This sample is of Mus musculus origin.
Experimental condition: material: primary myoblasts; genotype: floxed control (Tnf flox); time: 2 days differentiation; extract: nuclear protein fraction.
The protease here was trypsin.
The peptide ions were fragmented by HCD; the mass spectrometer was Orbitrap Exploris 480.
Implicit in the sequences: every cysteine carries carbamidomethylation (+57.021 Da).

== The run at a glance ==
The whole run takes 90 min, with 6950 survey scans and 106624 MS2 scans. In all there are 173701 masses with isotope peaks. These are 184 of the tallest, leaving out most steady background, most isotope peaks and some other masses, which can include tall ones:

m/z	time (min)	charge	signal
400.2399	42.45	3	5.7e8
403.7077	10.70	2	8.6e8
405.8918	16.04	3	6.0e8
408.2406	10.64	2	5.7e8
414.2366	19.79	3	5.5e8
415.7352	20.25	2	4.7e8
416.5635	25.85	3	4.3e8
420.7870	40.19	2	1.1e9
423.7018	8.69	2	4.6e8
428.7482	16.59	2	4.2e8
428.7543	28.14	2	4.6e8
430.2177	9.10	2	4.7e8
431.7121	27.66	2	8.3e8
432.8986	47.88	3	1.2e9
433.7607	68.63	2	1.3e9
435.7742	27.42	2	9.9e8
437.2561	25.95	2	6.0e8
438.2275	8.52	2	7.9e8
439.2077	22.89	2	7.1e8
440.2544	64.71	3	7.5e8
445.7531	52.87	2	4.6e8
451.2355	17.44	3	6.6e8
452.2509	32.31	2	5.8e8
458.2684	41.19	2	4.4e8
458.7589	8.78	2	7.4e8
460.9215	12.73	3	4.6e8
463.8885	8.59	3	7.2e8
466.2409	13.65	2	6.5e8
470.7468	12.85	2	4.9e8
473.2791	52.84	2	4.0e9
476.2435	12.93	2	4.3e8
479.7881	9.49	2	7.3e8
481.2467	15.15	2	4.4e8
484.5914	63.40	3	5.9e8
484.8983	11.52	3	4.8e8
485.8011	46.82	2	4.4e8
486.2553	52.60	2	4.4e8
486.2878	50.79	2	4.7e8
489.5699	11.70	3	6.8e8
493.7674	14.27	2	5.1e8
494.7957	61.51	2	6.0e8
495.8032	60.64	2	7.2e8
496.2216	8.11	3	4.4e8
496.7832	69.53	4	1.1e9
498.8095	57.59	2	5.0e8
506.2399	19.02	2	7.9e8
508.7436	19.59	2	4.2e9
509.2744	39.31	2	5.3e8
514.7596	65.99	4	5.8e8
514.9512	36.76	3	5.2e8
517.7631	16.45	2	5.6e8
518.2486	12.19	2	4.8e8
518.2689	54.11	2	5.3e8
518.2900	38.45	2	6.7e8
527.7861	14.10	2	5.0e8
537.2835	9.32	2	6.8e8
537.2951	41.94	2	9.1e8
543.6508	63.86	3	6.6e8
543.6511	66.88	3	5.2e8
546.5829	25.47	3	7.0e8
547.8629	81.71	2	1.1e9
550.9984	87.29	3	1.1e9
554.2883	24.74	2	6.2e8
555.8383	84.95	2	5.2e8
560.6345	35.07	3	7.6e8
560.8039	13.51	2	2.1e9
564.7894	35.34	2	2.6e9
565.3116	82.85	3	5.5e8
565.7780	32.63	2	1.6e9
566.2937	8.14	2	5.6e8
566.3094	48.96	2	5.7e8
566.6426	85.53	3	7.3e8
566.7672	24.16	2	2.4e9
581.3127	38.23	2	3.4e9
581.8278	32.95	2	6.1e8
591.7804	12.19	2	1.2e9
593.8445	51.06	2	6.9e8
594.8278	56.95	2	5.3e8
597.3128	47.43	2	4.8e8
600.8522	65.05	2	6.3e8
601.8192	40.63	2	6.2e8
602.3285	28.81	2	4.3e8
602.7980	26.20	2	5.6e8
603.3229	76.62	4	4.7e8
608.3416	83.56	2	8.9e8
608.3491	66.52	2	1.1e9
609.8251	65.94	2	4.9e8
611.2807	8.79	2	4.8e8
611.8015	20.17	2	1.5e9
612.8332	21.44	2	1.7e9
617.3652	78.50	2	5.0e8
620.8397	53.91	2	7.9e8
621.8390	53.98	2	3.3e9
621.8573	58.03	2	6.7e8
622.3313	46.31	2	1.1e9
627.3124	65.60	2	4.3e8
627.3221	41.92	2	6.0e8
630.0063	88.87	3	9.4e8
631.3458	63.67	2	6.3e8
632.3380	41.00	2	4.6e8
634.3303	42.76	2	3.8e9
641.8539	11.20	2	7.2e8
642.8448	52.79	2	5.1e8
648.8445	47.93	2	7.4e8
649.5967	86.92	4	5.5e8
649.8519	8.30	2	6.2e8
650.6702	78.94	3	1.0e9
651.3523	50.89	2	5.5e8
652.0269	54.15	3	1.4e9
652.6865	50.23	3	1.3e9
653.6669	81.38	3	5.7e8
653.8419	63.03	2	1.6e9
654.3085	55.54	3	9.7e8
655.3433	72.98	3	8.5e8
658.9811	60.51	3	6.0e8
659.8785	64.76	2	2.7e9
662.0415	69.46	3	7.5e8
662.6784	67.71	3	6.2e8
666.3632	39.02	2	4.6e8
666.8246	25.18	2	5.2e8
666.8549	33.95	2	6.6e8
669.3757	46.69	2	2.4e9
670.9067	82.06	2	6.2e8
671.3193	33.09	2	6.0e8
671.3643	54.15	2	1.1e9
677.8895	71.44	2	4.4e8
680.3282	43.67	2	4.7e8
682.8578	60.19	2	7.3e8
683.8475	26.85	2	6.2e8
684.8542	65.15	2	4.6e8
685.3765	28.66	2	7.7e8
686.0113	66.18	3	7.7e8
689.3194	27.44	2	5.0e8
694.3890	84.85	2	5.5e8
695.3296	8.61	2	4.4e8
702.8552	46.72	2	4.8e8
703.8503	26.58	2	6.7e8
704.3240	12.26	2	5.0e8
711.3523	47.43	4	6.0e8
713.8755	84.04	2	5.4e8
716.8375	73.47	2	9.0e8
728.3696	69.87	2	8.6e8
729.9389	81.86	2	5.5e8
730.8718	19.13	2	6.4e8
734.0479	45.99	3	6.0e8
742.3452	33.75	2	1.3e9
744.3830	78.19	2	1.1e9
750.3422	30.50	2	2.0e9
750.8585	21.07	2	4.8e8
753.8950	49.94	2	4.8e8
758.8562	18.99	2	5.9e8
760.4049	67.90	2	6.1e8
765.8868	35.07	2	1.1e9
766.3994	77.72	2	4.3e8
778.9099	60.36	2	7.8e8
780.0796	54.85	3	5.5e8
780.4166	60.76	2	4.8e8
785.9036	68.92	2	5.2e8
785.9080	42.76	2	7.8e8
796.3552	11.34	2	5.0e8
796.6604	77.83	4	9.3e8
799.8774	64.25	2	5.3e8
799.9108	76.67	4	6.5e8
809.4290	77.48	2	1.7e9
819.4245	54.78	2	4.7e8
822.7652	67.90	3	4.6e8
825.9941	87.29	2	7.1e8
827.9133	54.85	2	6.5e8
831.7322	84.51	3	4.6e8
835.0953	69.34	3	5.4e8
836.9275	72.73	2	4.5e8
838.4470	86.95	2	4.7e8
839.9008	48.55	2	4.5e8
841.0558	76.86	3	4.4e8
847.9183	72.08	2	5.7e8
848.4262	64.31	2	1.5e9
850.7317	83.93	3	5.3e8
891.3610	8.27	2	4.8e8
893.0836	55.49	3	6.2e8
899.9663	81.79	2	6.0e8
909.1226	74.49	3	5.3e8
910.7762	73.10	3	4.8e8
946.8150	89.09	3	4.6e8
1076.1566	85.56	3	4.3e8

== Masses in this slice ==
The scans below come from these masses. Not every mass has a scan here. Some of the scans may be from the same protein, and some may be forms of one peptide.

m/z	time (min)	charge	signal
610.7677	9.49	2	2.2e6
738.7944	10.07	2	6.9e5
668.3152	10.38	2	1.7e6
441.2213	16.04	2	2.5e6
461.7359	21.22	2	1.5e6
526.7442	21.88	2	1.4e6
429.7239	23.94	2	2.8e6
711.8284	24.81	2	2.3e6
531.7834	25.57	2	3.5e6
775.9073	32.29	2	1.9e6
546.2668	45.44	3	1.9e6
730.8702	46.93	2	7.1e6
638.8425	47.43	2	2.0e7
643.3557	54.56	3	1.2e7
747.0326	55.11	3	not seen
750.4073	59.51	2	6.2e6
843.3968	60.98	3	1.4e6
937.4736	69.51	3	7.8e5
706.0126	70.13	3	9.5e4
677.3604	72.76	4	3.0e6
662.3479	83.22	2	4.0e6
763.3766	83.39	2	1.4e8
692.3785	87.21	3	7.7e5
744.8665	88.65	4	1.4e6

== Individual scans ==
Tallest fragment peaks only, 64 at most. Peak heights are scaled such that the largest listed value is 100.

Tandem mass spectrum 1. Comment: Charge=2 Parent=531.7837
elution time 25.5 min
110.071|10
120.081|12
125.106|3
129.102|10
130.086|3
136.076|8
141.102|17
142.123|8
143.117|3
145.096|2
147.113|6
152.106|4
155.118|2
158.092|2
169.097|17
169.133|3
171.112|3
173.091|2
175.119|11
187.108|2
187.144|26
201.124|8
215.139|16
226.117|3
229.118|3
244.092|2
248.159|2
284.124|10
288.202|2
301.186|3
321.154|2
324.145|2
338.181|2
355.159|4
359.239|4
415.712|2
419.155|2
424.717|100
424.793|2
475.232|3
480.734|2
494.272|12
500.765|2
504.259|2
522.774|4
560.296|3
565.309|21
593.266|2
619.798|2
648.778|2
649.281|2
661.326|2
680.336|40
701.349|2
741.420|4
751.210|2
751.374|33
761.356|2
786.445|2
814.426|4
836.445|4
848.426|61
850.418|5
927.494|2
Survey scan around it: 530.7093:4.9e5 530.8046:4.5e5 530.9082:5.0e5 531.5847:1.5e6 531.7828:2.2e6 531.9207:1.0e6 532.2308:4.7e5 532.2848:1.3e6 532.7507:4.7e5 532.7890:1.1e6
Peak identities: 175.119: y1, 338.181: y2, 494.272: y4, 565.309: y5, 680.336: y6, 751.374: y7, 848.426: y8, 424.717: y8 2+, 215.139: b2, 158.092: y1-NH3, 321.154: y2-NH3, 415.712: y8-H2O 2+, 187.144: a2, 522.774: precursor-H2O 2+, 141.102: internal PA-CO, 169.097: internal PA, 244.092: internal DAG, 284.124: internal PAD, 355.159: internal PADA, 136.076: immonium Y
Rank 1: LTPADAGVYR - 99%
Protein: Obscurin (Obscn, A2AAJ9)

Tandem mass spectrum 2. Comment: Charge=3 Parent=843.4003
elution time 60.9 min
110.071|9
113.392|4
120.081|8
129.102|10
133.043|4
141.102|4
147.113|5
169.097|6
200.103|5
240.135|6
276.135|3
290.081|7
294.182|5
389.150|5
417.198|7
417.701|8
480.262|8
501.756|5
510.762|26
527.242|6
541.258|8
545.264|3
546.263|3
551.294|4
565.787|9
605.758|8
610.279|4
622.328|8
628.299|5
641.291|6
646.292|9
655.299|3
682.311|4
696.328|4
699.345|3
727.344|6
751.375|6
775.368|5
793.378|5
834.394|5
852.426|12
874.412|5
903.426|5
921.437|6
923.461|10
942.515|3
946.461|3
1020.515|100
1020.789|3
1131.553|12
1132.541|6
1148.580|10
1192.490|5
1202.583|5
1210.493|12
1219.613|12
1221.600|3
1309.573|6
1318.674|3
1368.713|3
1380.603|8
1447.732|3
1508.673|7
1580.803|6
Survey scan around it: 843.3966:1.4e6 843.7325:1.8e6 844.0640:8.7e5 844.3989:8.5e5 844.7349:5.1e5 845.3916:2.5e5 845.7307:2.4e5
Peak identities: 147.113: y1, 294.182: y2, 480.262: y3, 551.294: y4, 622.328: y5, 751.375: y6, 852.426: y7, 923.461: y8, 1020.515: y9, 510.762: y9 2+, 1148.580: y10, 1219.613: y11, 1318.674: y12, 1447.732: y13, 545.264: b5, 646.292: b6, 793.378: b7, 921.437: b8, 1210.493: b10, 605.758: b10 2+, 1309.573: b11, 655.299: b11 2+, 1380.603: b12, 1508.673: b13, 129.102: y1-H2O, 501.756: y9-H2O 2+, 1131.553: y10-NH3, 565.787: y10-H2O 2+, 1202.583: y11-NH3, 240.135: b2-H2O, 527.242: b5-H2O, 628.299: b6-H2O, 775.368: b7-H2O, 903.426: b8-H2O, 1192.490: b10-H2O, 141.102: internal PA-CO, 169.097: internal PA, 200.103: internal AQ, 276.135: internal FQ, 290.081: internal CE, 389.150: internal CEV, 120.081: immonium F, 133.043: immonium C(cam)
Rank 1: EKESATFQCEVAQPATEAAWFK - 99%
Protein: Obscurin (Obscn, A2AAJ9)

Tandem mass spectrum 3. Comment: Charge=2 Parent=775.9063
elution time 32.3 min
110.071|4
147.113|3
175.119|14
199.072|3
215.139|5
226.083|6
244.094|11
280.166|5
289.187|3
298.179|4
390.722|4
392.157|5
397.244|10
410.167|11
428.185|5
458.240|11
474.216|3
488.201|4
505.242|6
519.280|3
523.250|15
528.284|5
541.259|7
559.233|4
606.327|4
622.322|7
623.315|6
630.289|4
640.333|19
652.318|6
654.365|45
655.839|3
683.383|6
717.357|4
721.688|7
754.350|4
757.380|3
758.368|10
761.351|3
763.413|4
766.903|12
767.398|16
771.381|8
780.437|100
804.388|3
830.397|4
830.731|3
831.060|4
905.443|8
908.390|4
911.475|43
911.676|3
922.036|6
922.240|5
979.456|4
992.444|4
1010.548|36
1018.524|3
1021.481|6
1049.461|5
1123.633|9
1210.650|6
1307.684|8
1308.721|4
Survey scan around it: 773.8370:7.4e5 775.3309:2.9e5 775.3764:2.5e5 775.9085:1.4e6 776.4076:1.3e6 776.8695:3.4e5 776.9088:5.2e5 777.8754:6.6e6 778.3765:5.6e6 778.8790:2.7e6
Peak identities: 175.119: y1, 458.240: y4, 683.383: y6, 780.437: y7, 390.722: y7 2+, 911.475: y8, 1010.548: y9, 1123.633: y10, 1210.650: y11, 654.365: y12 2+, 244.094: b2, 428.185: b4, 541.259: b5, 640.333: b6, 771.381: b7, 763.413: y7-NH3, 226.083: b2-H2O, 410.167: b4-H2O, 523.250: b5-H2O, 622.322: b6-H2O, 623.315: b6-NH3, 754.350: b7-NH3, 766.903: precursor-H2O 2+, 767.398: precursor-NH3 2+, 280.166: internal PSL-H2O, 298.179: internal PSL, 397.244: internal PSLV, 528.284: internal PSLVM, 606.327: internal PPKPAD
Rank 1: ENPSLVMPPKPADR - 99%
Protein: Protein flightless-1 homolog (Flii, Q9JJ28)

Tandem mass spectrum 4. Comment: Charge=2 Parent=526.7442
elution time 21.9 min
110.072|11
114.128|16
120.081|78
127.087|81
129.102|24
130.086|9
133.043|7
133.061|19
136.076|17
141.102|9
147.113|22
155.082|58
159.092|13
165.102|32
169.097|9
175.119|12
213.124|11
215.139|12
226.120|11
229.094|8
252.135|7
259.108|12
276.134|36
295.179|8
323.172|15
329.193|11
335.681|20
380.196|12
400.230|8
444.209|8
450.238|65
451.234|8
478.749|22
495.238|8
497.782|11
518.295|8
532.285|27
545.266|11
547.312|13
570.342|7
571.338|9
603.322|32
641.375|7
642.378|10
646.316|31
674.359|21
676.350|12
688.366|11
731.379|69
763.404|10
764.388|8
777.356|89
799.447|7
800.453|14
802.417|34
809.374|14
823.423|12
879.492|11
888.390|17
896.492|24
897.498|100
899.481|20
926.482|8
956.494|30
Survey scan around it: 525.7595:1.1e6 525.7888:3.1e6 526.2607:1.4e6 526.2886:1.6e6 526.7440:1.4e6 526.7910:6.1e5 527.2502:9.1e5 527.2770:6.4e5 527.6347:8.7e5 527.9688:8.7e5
Peak identities: 175.119: y1, 329.193: y3, 545.266: y5, 646.316: y6, 777.356: y7, 276.134: b2, 888.390: y8-NH3, 444.209: y8-H2O 2+, 259.108: b2-NH3, 120.081: immonium F
Rank 1: FQMTSEGPR - 99%
Protein: Obscurin (Obscn, A2AAJ9)
Likely also present: GPPGTAGIPGAR, charge 2, m/z 525.79; its peaks: 155.082: b2, 252.135: b3, 400.230: y4, 641.375: y7, 799.447: y9, 896.492: y10

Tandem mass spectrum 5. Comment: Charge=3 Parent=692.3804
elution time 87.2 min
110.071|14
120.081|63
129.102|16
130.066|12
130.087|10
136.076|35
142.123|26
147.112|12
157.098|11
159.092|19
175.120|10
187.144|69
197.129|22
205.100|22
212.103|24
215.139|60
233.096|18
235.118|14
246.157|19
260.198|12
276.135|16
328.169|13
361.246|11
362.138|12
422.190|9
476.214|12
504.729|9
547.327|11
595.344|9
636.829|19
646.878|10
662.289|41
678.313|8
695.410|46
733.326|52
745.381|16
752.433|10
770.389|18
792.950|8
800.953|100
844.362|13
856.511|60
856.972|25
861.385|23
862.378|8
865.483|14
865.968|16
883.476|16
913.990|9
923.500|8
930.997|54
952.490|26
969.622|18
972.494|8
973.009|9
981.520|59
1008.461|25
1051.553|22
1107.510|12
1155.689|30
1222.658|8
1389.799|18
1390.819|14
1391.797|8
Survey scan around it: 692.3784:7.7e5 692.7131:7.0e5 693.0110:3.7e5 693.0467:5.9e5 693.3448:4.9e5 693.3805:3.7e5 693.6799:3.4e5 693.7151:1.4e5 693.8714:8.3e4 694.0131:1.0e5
Peak identities: 147.112: y1, 260.198: y2, 361.246: y3, 547.327: y4, 969.622: y8, 1155.689: y9, 646.878: y10 2+, 1389.799: y11, 695.410: y11 2+, 752.433: y12 2+, 800.953: y13 2+, 865.483: y14 2+, 930.997: y15 2+, 981.520: y16 2+, 215.139: b2, 129.102: y1-H2O, 130.087: y1-NH3, 856.972: y14-NH3 2+, 972.494: y16-H2O 2+, 973.009: y16-NH3 2+, 197.129: b2-H2O, 328.169: b3-H2O, 187.144: a2, 205.100: internal TM-CO, 212.103: internal PN, 233.096: internal TM, 235.118: internal PH, 362.138: internal TME, 745.381: internal PNPHWL, 110.071: immonium H, 159.092: immonium W
Rank 1: ITMEPNPHWLPVLWTLK - 99%
Protein: Alpha-ketoglutarate-dependent dioxygenase alkB homolog 3 (Alkbh3, Q8K1E6)
Likely also present: FSDHVALLSVFQAWDDAR, charge 3, m/z 693.01; its peaks: 175.120: y1, 246.157: y2, 476.214: y4, 662.289: y5, 733.326: y6, 770.389: b7, 861.385: y7, 883.476: b8, 1008.461: y8

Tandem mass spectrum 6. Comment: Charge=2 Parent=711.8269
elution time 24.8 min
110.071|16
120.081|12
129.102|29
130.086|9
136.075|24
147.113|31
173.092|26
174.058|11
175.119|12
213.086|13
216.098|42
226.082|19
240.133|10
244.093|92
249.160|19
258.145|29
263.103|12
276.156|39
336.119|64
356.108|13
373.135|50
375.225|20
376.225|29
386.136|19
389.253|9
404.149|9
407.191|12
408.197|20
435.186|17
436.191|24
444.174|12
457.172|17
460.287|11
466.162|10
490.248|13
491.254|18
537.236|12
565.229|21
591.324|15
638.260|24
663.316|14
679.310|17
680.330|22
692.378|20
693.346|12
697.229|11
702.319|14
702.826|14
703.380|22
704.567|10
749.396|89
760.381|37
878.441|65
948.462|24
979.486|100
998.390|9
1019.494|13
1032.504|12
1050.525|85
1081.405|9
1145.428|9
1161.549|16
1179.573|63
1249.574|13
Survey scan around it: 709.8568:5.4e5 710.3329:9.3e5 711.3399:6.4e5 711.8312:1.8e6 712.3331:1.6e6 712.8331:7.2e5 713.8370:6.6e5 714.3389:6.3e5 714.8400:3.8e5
Peak identities: 175.119: y1, 389.253: y3, 460.287: y4, 591.324: y5, 692.378: y6, 749.396: y7, 878.441: y8, 979.486: y9, 490.248: y9 2+, 1050.525: y10, 1179.573: y11, 244.093: b2, 373.135: b3, 444.174: b4, 1032.504: y10-H2O, 1161.549: y11-H2O, 226.082: b2-H2O, 356.108: b3-NH3, 216.098: a2, 702.826: precursor-H2O 2+, 173.092: internal AT
Rank 1: NEEATEGTMATLR - 90%
Protein: Obscurin (Obscn, A2AAJ9)

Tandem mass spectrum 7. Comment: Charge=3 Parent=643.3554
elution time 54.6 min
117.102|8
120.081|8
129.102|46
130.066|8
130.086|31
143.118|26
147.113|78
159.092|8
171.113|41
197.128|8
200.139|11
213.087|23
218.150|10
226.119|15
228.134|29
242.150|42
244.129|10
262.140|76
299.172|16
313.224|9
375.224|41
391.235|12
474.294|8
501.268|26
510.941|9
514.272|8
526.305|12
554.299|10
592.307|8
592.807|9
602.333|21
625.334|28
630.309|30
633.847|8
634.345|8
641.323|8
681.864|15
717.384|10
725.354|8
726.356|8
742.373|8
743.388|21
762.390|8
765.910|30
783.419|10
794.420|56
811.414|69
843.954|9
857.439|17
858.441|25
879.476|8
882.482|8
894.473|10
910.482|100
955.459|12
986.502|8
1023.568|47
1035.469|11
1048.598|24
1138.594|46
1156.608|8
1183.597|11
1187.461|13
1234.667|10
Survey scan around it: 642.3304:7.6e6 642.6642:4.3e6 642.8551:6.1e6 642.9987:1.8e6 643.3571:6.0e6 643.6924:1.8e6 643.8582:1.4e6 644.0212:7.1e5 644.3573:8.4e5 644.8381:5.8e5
Peak identities: 147.113: y1, 602.333: y5, 1048.598: y9, 1234.667: y11, 681.864: y13 2+, 717.384: y14 2+, 765.910: y15 2+, 794.420: y16 2+, 843.954: y17 2+, 879.476: y18 2+, 171.113: b2, 242.150: b3, 129.102: y1-H2O, 130.086: y1-NH3, 143.118: a2, 226.119: internal GPA
Rank 1: VAAVGPAGAGEPVHLPQMVK - 99%
Protein: Obscurin (Obscn, A2AAJ9)
Likely also present: VQANLDTPDINIEGPEAK, charge 3, m/z 642.00; its peaks: 218.150: y2, 228.134: b2, 299.172: b3, 501.268: y5, 630.309: y6, 641.323: b6, 742.373: b7, 857.439: y8

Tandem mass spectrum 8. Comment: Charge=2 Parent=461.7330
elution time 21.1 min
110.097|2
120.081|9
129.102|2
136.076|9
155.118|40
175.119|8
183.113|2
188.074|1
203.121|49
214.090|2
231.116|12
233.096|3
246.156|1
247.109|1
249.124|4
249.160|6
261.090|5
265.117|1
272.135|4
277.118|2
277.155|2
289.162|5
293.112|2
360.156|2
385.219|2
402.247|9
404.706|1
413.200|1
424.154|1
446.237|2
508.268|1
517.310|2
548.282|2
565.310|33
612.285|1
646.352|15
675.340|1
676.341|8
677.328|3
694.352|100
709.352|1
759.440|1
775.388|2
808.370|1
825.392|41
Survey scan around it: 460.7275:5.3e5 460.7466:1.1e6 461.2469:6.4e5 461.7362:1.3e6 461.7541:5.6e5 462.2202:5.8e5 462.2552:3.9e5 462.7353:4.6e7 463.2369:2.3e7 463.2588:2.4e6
Peak identities: 175.119: y1, 246.156: y2, 446.237: y4, 646.352: y6, 775.388: y7, 277.118: b2, 249.124: a2, 120.081: immonium F
Rank 1: FESLAEAR - 90%
Protein: Obscurin (Obscn, A2AAJ9)

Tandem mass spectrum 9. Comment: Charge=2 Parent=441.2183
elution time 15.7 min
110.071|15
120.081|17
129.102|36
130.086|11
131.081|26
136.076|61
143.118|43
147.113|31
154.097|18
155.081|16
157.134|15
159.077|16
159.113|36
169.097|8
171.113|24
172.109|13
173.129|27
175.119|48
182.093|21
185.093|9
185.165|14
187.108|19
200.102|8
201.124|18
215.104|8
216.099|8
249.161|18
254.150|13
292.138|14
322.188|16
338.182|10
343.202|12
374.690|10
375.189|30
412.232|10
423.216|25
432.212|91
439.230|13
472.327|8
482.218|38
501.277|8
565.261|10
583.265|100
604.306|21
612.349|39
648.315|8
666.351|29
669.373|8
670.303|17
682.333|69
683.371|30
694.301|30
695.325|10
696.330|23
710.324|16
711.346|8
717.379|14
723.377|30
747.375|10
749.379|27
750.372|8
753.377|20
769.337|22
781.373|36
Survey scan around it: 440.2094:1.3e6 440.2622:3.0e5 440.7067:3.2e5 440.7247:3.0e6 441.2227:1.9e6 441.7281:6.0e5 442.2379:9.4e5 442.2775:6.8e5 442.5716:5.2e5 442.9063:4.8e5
Peak identities: 175.119: y1, 322.188: y2, 482.218: y3, 583.265: y4, 292.138: y4 2+, 682.333: y5, 753.377: y6, 200.102: b2, 565.261: y4-H2O, 182.093: b2-H2O, 172.109: a2, 432.212: precursor-H2O 2+, 120.081: immonium F
Rank 1: QAVTCFR - 99%
Protein: Obscurin (Obscn, A2AAJ9)

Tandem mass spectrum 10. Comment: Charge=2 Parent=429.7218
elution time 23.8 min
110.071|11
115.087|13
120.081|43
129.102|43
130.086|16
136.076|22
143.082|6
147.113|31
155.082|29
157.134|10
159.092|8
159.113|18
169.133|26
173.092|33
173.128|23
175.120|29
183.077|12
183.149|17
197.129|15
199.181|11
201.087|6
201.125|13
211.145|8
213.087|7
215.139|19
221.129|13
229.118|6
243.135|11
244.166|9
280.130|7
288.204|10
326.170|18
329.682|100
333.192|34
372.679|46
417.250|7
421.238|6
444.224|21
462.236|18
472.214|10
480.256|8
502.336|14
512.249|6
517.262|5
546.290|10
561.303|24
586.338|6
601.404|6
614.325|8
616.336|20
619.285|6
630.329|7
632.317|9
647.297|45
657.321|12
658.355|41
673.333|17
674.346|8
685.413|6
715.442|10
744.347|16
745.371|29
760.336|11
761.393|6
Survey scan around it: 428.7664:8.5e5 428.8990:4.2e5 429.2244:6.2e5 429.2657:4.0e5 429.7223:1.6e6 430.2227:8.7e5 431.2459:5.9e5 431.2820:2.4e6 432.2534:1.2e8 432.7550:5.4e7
Peak identities: 147.113: y1, 333.192: y2, 462.236: y3, 561.303: y4, 658.355: y5, 329.682: y5 2+, 201.087: b2, 129.102: y1-H2O, 130.086: y1-NH3, 444.224: y3-H2O, 183.077: b2-H2O, 280.130: b3-H2O, 173.092: a2, 326.170: internal PVE, 512.249: internal PVEW, 159.092: immonium W
Rank 1: EAPVEWK - 98%
Protein: Obscurin (Obscn, A2AAJ9)

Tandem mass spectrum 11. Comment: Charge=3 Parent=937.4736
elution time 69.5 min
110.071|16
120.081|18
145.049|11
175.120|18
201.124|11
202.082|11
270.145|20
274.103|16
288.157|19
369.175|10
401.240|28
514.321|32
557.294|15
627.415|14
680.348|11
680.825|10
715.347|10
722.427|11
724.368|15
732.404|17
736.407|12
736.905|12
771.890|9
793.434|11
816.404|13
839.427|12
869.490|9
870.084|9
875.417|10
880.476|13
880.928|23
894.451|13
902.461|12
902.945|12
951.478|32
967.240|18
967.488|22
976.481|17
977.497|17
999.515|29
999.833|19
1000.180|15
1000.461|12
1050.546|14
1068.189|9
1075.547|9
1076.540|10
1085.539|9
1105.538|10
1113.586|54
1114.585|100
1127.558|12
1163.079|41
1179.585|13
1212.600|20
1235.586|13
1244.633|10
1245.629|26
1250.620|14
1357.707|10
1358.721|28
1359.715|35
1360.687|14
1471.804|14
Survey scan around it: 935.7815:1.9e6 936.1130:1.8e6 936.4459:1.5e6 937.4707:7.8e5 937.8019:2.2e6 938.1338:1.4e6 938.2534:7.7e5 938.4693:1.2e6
Peak identities: 894.451: y7, 951.478: y8, 1050.546: y9, 1179.585: y10, 1250.620: y11, 1127.558: y20 2+, 1163.079: y21 2+, 1212.600: y22 2+, 274.103: b3, 557.294: b6, 680.825: b13 2+, 816.404: b16 2+, 880.928: b17 2+, 369.175: b4-H2O, 715.347: b14-H2O 2+, 771.890: b15-H2O 2+, 110.071: immonium H, 120.081: immonium F
Rank 1: GESLVAEEAHSHLSLAEVGTEEFLQK - 90%
Protein: Obscurin (Obscn, A2AAJ9)

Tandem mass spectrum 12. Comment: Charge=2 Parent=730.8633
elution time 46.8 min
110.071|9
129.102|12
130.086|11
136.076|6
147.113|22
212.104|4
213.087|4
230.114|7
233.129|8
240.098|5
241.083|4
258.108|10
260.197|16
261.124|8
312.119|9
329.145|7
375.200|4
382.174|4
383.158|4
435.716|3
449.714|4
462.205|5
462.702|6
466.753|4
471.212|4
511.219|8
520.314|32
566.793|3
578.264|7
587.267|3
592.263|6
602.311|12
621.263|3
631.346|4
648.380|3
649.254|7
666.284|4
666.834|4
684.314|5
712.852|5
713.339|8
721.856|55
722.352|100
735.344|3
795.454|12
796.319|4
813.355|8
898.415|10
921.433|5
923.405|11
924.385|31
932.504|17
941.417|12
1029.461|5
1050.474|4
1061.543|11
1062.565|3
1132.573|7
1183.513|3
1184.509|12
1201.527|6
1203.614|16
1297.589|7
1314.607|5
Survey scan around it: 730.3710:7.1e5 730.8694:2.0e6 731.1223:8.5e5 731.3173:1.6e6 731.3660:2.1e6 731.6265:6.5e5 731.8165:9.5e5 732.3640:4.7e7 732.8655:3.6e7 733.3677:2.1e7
Peak identities: 147.113: y1, 260.197: y2, 520.314: y4, 648.380: y5, 932.504: y7, 466.753: y7 2+, 1061.543: y8, 1132.573: y9, 566.793: y9 2+, 1203.614: y10, 602.311: y10 2+, 666.834: y11 2+, 258.108: b2, 329.145: b3, 666.284: b6, 813.355: b7, 941.417: b8, 471.212: b8 2+, 1201.527: b10, 1314.607: b11, 129.102: y1-H2O, 130.086: y1-NH3, 631.346: y5-NH3, 240.098: b2-H2O, 241.083: b2-NH3, 312.119: b3-NH3, 382.174: b4-H2O, 383.158: b4-NH3, 511.219: b5-H2O, 649.254: b6-NH3, 796.319: b7-NH3, 923.405: b8-H2O, 924.385: b8-NH3, 462.205: b8-H2O 2+, 462.702: b8-NH3 2+, 1183.513: b10-H2O, 1184.509: b10-NH3, 592.263: b10-H2O 2+, 1297.589: b11-NH3, 230.114: a2, 721.856: precursor-H2O 2+, 722.352: precursor-NH3 2+, 233.129: internal PY-CO, 261.124: internal PY, 110.071: immonium H, 136.076: immonium Y
Rank 1: QEAAEHFQPYIK - 99%
Protein: Calsequestrin-2 (Casq2, O09161)

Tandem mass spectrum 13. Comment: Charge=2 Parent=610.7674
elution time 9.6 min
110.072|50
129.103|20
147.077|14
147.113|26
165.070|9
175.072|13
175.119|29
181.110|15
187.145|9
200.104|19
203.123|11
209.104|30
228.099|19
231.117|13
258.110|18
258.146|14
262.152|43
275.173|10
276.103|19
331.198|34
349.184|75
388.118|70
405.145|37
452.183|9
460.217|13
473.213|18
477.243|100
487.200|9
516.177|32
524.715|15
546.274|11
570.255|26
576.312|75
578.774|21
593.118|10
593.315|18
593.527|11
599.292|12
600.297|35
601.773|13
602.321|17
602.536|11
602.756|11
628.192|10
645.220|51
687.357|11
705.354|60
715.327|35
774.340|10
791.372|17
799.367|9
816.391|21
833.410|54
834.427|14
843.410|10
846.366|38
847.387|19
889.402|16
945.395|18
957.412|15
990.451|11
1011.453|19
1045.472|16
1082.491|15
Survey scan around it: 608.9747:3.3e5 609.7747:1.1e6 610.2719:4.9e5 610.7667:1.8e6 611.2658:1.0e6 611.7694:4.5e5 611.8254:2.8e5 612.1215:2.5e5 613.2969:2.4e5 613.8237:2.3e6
Peak identities: 175.119: y1, 262.152: y2, 349.184: y3, 477.243: y4, 576.312: y5, 705.354: y6, 833.410: y7, 388.118: b3, 516.177: b4, 645.220: b5, 460.217: y4-NH3, 816.391: y7-NH3, 628.192: b5-NH3, 147.077: internal SS-CO, 175.072: internal SS, 258.110: internal QE, 276.103: internal M(+15.99)Q, 405.145: internal EM(+15.99)Q
Rank 1: (-17.03)-QEM(+15.99)QEVQSSR - 99%
Protein: Heterogeneous nuclear ribonucleoproteins A2/B1 (Hnrnpa2b1, O88569)

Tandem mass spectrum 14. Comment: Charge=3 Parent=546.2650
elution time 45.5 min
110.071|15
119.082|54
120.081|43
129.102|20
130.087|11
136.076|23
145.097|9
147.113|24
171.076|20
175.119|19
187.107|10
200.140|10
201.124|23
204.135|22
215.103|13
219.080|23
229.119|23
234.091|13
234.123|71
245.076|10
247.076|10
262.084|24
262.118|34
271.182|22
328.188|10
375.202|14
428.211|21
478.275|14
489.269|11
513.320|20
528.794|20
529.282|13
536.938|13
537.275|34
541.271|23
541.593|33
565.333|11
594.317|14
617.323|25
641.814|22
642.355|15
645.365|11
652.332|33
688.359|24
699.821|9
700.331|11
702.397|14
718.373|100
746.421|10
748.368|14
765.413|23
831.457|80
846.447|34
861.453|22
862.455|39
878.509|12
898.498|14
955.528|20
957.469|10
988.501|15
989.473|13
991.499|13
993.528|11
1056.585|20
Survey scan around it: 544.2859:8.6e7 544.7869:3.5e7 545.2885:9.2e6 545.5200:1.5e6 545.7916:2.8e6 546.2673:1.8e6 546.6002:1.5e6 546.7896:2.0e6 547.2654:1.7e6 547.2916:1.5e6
Peak identities: 147.113: y1, 204.135: y2, 565.333: y5, 702.397: y6, 898.498: y8, 955.528: y9, 478.275: y9 2+, 1056.585: y10, 528.794: y10 2+, 594.317: y11 2+, 688.359: y13 2+, 262.084: b2, 129.102: y1-H2O, 130.087: y1-NH3, 187.107: y2-NH3, 201.124: y4-NH3 2+, 234.091: a2, 110.071: immonium H, 120.081: immonium F
Rank 1: TCSTMTGPVHFTIGK - 99%
Protein: Obscurin (Obscn, A2AAJ9)
Likely also present: NFITAEELR, charge 2, m/z 546.79; its peaks: 175.119: y1, 262.118: b2, 375.202: b3, 617.323: y5, 718.373: y6, 831.457: y7

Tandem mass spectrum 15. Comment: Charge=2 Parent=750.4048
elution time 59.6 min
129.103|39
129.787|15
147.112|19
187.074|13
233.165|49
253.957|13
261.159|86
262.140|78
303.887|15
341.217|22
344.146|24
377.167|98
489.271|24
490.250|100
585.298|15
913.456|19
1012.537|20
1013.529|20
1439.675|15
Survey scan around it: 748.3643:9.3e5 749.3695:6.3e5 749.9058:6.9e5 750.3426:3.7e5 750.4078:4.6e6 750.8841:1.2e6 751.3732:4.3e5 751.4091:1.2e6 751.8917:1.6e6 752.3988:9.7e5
Peak identities: no ion series assigned
Rank 1: unknown

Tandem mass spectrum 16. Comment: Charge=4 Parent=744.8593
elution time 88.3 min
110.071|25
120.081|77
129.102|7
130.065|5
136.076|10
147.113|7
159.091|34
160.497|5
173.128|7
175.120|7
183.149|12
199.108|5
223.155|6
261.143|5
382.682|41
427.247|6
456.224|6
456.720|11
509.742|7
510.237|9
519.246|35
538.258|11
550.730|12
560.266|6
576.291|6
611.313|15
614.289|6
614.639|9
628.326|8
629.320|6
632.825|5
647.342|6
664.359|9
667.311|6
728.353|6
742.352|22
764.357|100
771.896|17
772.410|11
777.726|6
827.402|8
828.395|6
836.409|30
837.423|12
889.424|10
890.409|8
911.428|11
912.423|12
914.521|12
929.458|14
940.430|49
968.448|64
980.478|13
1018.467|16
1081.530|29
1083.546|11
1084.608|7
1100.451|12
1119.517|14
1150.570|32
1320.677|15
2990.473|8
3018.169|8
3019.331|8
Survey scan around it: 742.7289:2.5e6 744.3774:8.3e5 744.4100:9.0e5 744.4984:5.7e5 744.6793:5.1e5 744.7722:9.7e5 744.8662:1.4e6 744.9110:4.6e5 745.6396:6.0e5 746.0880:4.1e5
Peak identities: 147.113: y1, 664.359: y6, 914.521: y8, 1084.608: y10, 771.896: y14 2+, 836.409: y15 2+, 929.458: y16 2+, 611.313: b5, 742.352: b6, 889.424: b7, 1018.467: b8, 509.742: b8 2+, 1119.517: b9, 560.266: b9 2+, 828.395: b21 3+, 129.102: y1-H2O, 647.342: y6-NH3, 827.402: y15-H2O 2+, 175.120: b3-H2O 2+, 110.071: immonium H, 120.081: immonium F, 159.091: immonium W
Rank 1: LRPEDMFETWEDDLN(+0.98)GIHIVAFAEK - 90%
Protein: Calsequestrin-2 (Casq2, O09161)

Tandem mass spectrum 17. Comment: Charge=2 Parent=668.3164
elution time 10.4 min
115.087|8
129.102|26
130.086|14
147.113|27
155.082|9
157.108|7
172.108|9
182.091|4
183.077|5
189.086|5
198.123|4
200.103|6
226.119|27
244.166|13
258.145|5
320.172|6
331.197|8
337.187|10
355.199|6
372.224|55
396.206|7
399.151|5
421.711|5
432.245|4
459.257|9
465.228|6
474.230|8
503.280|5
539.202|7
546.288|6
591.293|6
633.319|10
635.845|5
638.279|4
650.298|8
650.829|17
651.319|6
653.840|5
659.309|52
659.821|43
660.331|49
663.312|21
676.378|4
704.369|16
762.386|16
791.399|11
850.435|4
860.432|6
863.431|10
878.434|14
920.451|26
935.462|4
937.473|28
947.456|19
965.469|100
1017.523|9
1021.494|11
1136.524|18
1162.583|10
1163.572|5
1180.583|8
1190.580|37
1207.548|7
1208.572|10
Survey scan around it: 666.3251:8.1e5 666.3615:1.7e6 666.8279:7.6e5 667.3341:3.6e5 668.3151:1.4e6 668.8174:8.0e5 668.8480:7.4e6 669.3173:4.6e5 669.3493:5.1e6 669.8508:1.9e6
Peak identities: 147.113: y1, 244.166: y2, 331.197: y3, 432.245: y4, 503.280: y5, 663.312: y6, 762.386: y7, 863.431: y8, 920.451: y9, 1021.494: y10, 1136.524: y11, 200.103: b2, 129.102: y1-H2O, 130.086: y1-NH3, 182.091: b2-H2O, 183.077: b2-NH3, 399.151: b4-NH3, 172.108: a2, 659.309: precursor-H2O 2+, 258.145: internal GTV
Rank 1: QADTGTVCATSPK - 99%
Protein: Obscurin (Obscn, A2AAJ9)
Likely also present: RYPSSISSSPQK, charge 2, m/z 668.85; its peaks: 320.172: b2, 372.224: y3, 459.257: y4, 546.288: y5, 633.319: y6, 704.369: b6, 791.399: b7, 878.434: b8, 965.469: b9, 1017.523: y10, 1180.583: y11, 1190.580: b11

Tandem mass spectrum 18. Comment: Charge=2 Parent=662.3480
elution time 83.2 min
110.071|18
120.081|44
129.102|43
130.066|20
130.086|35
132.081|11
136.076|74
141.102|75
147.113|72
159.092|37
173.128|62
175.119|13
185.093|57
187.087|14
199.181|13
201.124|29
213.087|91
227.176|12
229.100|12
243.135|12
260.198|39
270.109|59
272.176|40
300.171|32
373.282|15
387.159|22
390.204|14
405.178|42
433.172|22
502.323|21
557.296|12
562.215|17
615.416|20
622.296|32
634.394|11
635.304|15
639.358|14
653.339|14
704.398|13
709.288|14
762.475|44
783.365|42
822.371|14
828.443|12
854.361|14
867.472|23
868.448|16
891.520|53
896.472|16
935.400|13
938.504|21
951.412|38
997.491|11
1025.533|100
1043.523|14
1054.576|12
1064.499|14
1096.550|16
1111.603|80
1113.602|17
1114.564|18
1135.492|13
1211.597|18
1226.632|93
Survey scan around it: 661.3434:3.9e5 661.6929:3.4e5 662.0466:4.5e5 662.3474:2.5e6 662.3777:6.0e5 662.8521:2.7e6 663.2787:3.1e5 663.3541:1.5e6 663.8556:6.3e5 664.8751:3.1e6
Peak identities: 147.113: y1, 260.198: y2, 373.282: y3, 502.323: y4, 615.416: y5, 762.475: y6, 891.520: y7, 1054.576: y8, 1111.603: y9, 1226.632: y10, 213.087: b2, 270.109: b3, 433.172: b4, 562.215: b5, 709.288: b6, 822.371: b7, 951.412: b8, 1064.499: b9, 129.102: y1-H2O, 130.086: y1-NH3, 185.093: a2, 405.178: a4, 653.339: precursor-H2O 2+, 199.181: internal IL-CO, 227.176: internal IL, 243.135: internal LE, 390.204: internal EFL, 120.081: immonium F, 136.076: immonium Y
Rank 1: PDGYEFLEILK - 99%
Protein: Calsequestrin-2 (Casq2, O09161)

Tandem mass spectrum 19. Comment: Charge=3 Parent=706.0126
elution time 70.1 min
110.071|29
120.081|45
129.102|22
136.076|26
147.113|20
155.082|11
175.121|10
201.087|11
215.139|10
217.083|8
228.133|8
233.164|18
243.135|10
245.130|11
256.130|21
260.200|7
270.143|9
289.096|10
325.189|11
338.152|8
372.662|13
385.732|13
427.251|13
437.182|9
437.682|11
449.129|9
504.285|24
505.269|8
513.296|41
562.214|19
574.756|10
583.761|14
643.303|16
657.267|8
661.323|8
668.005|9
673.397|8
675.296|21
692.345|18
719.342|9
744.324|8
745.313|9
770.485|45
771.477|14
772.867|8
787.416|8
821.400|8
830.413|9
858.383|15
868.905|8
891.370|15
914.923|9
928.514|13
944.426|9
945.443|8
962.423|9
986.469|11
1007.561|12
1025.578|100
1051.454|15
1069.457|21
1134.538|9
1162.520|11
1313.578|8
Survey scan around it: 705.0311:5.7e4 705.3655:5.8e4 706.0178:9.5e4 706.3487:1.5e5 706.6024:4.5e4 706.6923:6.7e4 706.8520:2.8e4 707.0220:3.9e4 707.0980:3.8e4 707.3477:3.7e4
Peak identities: 147.113: y1, 260.200: y2, 673.397: y5, 385.732: y6 2+, 928.514: y8, 1025.578: y9, 513.296: y9 2+, 562.214: b4, 675.296: b5, 891.370: b7, 962.423: b8, 129.102: y1-H2O, 427.251: y7-H2O 2+, 1007.561: y9-H2O, 504.285: y9-H2O 2+, 744.324: b6-H2O, 745.313: b6-NH3, 256.130: internal PGT, 325.189: internal PVQ, 449.129: internal CCQ
Rank 1: LCCQLSEAEPGTPVQWLK - 99%
Protein: Obscurin (Obscn, A2AAJ9)

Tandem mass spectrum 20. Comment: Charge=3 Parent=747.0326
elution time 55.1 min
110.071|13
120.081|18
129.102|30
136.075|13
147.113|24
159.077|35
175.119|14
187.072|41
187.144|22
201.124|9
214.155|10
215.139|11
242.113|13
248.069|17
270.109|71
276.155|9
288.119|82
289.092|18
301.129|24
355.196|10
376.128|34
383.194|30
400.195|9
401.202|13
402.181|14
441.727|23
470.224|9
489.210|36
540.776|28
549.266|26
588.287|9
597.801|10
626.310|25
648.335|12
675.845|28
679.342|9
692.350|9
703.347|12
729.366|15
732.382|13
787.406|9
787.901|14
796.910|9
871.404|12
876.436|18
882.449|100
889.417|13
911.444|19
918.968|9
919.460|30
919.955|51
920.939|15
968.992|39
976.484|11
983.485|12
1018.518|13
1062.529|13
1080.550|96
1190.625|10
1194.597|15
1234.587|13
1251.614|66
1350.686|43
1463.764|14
Peak identities: 147.113: y1, 276.155: y2, 549.266: y4, 648.335: y5, 882.449: y7, 441.727: y7 2+, 983.485: y8, 1080.550: y9, 540.776: y9 2+, 1194.597: y10, 597.801: y10 2+, 1251.614: y11, 626.310: y11 2+, 1350.686: y12, 675.845: y12 2+, 1463.764: y13, 732.382: y13 2+, 876.436: y15 2+, 919.955: y16 2+, 976.484: y17 2+, 1062.529: y19 2+, 187.072: b2, 288.119: b3, 401.202: b4, 889.417: b8, 129.102: y1-H2O, 1234.587: y11-NH3, 787.406: y14-H2O 2+, 787.901: y14-NH3 2+, 911.444: y16-NH3 2+, 270.109: b3-H2O, 383.194: b4-H2O, 470.224: b5-H2O, 871.404: b8-H2O, 159.077: a2, 187.144: internal TL-CO, 201.124: internal LS, 215.139: internal TL, 248.069: internal SC, 376.128: internal SCQ, 402.181: internal CQI, 489.210: internal LSCQ, 110.071: immonium H
Rank 1: DATLSCQIVGNPTPHVSWEK - 99%
Protein: Obscurin (Obscn, A2AAJ9)

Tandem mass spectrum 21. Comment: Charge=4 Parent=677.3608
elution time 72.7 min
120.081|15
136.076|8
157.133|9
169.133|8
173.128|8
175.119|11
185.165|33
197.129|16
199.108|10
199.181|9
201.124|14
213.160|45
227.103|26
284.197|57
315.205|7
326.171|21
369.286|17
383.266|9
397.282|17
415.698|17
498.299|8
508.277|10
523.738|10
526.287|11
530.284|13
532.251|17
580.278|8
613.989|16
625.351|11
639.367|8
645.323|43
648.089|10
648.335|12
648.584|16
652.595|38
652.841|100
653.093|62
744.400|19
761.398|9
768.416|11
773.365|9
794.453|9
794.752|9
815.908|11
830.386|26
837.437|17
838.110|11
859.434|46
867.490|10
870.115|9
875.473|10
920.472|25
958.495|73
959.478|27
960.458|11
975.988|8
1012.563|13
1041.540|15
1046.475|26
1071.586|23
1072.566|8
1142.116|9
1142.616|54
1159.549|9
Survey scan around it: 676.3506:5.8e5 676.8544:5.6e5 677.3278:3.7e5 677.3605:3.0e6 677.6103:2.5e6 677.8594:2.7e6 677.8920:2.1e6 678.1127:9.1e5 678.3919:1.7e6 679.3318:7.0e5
Peak identities: 175.119: y1, 530.284: y4, 773.365: y6, 830.386: y7, 415.698: y7 2+, 1046.475: y9, 523.738: y9 2+, 1159.549: y10, 580.278: y10 2+, 920.472: y16 2+, 613.989: y16 3+, 1041.540: y18 2+, 761.398: y20 3+, 837.437: y22 3+, 652.595: y23 4+, 197.129: b2, 326.171: b3, 526.287: b5, 625.351: b6, 867.490: b8, 975.988: y17-H2O 2+, 508.277: b5-H2O, 169.133: a2, 639.367: internal PEVTVL, 120.081: immonium F, 652.841: y23 4+ isotope, 653.093: y23 4+ 2nd isotope
Rank 1: VPEVTVLEPLKDVQLSEGQDAHFR - 99%
Protein: Obscurin (Obscn, A2AAJ9)
Likely also present: LVAIVDVIDQNR, charge 2, m/z 677.89; its peaks: 213.160: b2, 284.197: b3, 397.282: b4, 532.251: y4, 744.400: y6, 958.495: y8, 1071.586: y9, 1142.616: y10

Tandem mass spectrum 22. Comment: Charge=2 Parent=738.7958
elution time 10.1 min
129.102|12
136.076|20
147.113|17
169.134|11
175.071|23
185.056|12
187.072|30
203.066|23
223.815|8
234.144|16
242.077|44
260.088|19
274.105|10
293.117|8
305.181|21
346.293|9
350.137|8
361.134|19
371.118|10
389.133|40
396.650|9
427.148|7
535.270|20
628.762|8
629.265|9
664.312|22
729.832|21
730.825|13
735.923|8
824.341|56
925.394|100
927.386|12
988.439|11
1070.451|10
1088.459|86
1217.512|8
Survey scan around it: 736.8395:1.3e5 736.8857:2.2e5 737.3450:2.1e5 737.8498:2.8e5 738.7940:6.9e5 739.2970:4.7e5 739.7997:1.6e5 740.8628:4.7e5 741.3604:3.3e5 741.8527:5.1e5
Peak identities: 147.113: y1, 234.144: y2, 305.181: y3, 535.270: y5, 664.312: y6, 824.341: y7, 925.394: y8, 1088.459: y9, 1217.512: y10, 203.066: b2, 260.088: b3, 389.133: b4, 129.102: y1-H2O, 1070.451: y9-H2O, 628.762: y11-H2O 2+, 185.056: b2-H2O, 242.077: b3-H2O, 371.118: b4-H2O, 175.071: a2, 361.134: a4, 187.072: internal GE, 274.105: internal SGE, 350.137: internal GEY, 136.076: immonium Y, 629.265: y11-H2O 2+ isotope
Rank 1: DSGEYTCETEASK - 99%
Protein: Obscurin (Obscn, A2AAJ9)

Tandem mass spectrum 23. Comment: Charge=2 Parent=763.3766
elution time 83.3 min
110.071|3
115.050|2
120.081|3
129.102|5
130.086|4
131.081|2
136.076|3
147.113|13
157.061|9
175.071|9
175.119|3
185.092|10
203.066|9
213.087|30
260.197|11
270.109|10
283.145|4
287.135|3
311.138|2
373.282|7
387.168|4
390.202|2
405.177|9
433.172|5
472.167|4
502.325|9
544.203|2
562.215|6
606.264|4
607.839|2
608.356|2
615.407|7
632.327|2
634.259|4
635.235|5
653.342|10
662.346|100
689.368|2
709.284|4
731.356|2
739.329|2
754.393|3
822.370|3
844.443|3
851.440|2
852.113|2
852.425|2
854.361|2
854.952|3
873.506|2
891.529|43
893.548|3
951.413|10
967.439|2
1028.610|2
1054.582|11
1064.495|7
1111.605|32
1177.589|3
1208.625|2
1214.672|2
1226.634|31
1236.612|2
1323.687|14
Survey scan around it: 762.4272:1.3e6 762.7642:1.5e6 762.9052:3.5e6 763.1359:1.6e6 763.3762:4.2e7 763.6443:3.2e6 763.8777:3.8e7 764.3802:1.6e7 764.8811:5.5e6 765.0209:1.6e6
Relative to scan 18, the neutral mass is about 202.06 Da heavier. Recurring here: that scan's y1, y2, y3, y4, y5, y8, y9 and y10. Shifted by that mass: scan 18's b3 to 472.167 (b5 here), b4 to 635.235 (b6 here).
Peak identities: 147.113: y1, 260.197: y2, 373.282: y3, 502.325: y4, 615.407: y5, 1054.582: y8, 1111.605: y9, 1226.634: y10, 1323.687: y11, 662.346: y11 2+, 203.066: b2, 472.167: b5, 635.235: b6, 129.102: y1-H2O, 130.086: y1-NH3, 873.506: y7-H2O, 1208.625: y10-H2O, 653.342: y11-H2O 2+, 175.071: a2, 185.092: internal DP-CO, 213.087: internal DP, 270.109: internal PDG, 390.202: internal EFL, 433.172: internal PDGY, 562.215: internal PDGYE, 709.284: internal PDGYEF, 120.081: immonium F, 136.076: immonium Y
Rank 1: SDPDGYEFLEILK - 99%
Protein: Calsequestrin-2 (Casq2, O09161)

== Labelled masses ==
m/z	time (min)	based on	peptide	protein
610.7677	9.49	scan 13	(-17.03)-QEM(+15.99)QEVQSSR	Hnrnpa2b1
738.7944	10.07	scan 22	DSGEYTCETEASK	Obscn
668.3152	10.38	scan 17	QADTGTVCATSPK	Obscn
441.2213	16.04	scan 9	QAVTCFR	Obscn
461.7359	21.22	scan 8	FESLAEAR	Obscn
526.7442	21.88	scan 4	FQMTSEGPR	Obscn
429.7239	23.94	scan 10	EAPVEWK	Obscn
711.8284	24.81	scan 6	NEEATEGTMATLR	Obscn
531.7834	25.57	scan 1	LTPADAGVYR	Obscn
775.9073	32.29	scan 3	ENPSLVMPPKPADR	Flii
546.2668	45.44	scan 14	TCSTMTGPVHFTIGK	Obscn
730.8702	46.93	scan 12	QEAAEHFQPYIK	Casq2
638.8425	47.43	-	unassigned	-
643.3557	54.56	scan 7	VAAVGPAGAGEPVHLPQMVK	Obscn
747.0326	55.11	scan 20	DATLSCQIVGNPTPHVSWEK	Obscn
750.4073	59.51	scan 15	unassigned	-
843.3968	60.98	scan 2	EKESATFQCEVAQPATEAAWFK	Obscn
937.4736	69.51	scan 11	GESLVAEEAHSHLSLAEVGTEEFLQK	Obscn
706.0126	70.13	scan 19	LCCQLSEAEPGTPVQWLK	Obscn
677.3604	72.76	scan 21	VPEVTVLEPLKDVQLSEGQDAHFR	Obscn
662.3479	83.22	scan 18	PDGYEFLEILK	Casq2
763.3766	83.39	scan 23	SDPDGYEFLEILK	Casq2
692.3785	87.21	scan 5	ITMEPNPHWLPVLWTLK	Alkbh3
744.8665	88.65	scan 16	LRPEDMFETWEDDLN(+0.98)GIHIVAFAEK	Casq2

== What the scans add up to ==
- Scans 1, 2, 4, 6, 7, 8, 9, 10, 11, 14, 17, 19, 20, 21 and 22: 15 peptides of Obscurin (Obscn, A2AAJ9). These scans cover residues 25-44, 344-365, 2287-2295, 2873-2887, 2962-2971, 3053-3065, 3324-3336, 3732-3738, 4051-4063, 5032-5049, 5193-5216, 5542-5561, 6011-6025 and 6462-6487 of its 8886 residues.
- Scans 12, 16, 18 and 23: 4 peptides of Calsequestrin-2 (Casq2, O09161). These scans cover residues 183-194 and 252-289 of its 415 residues.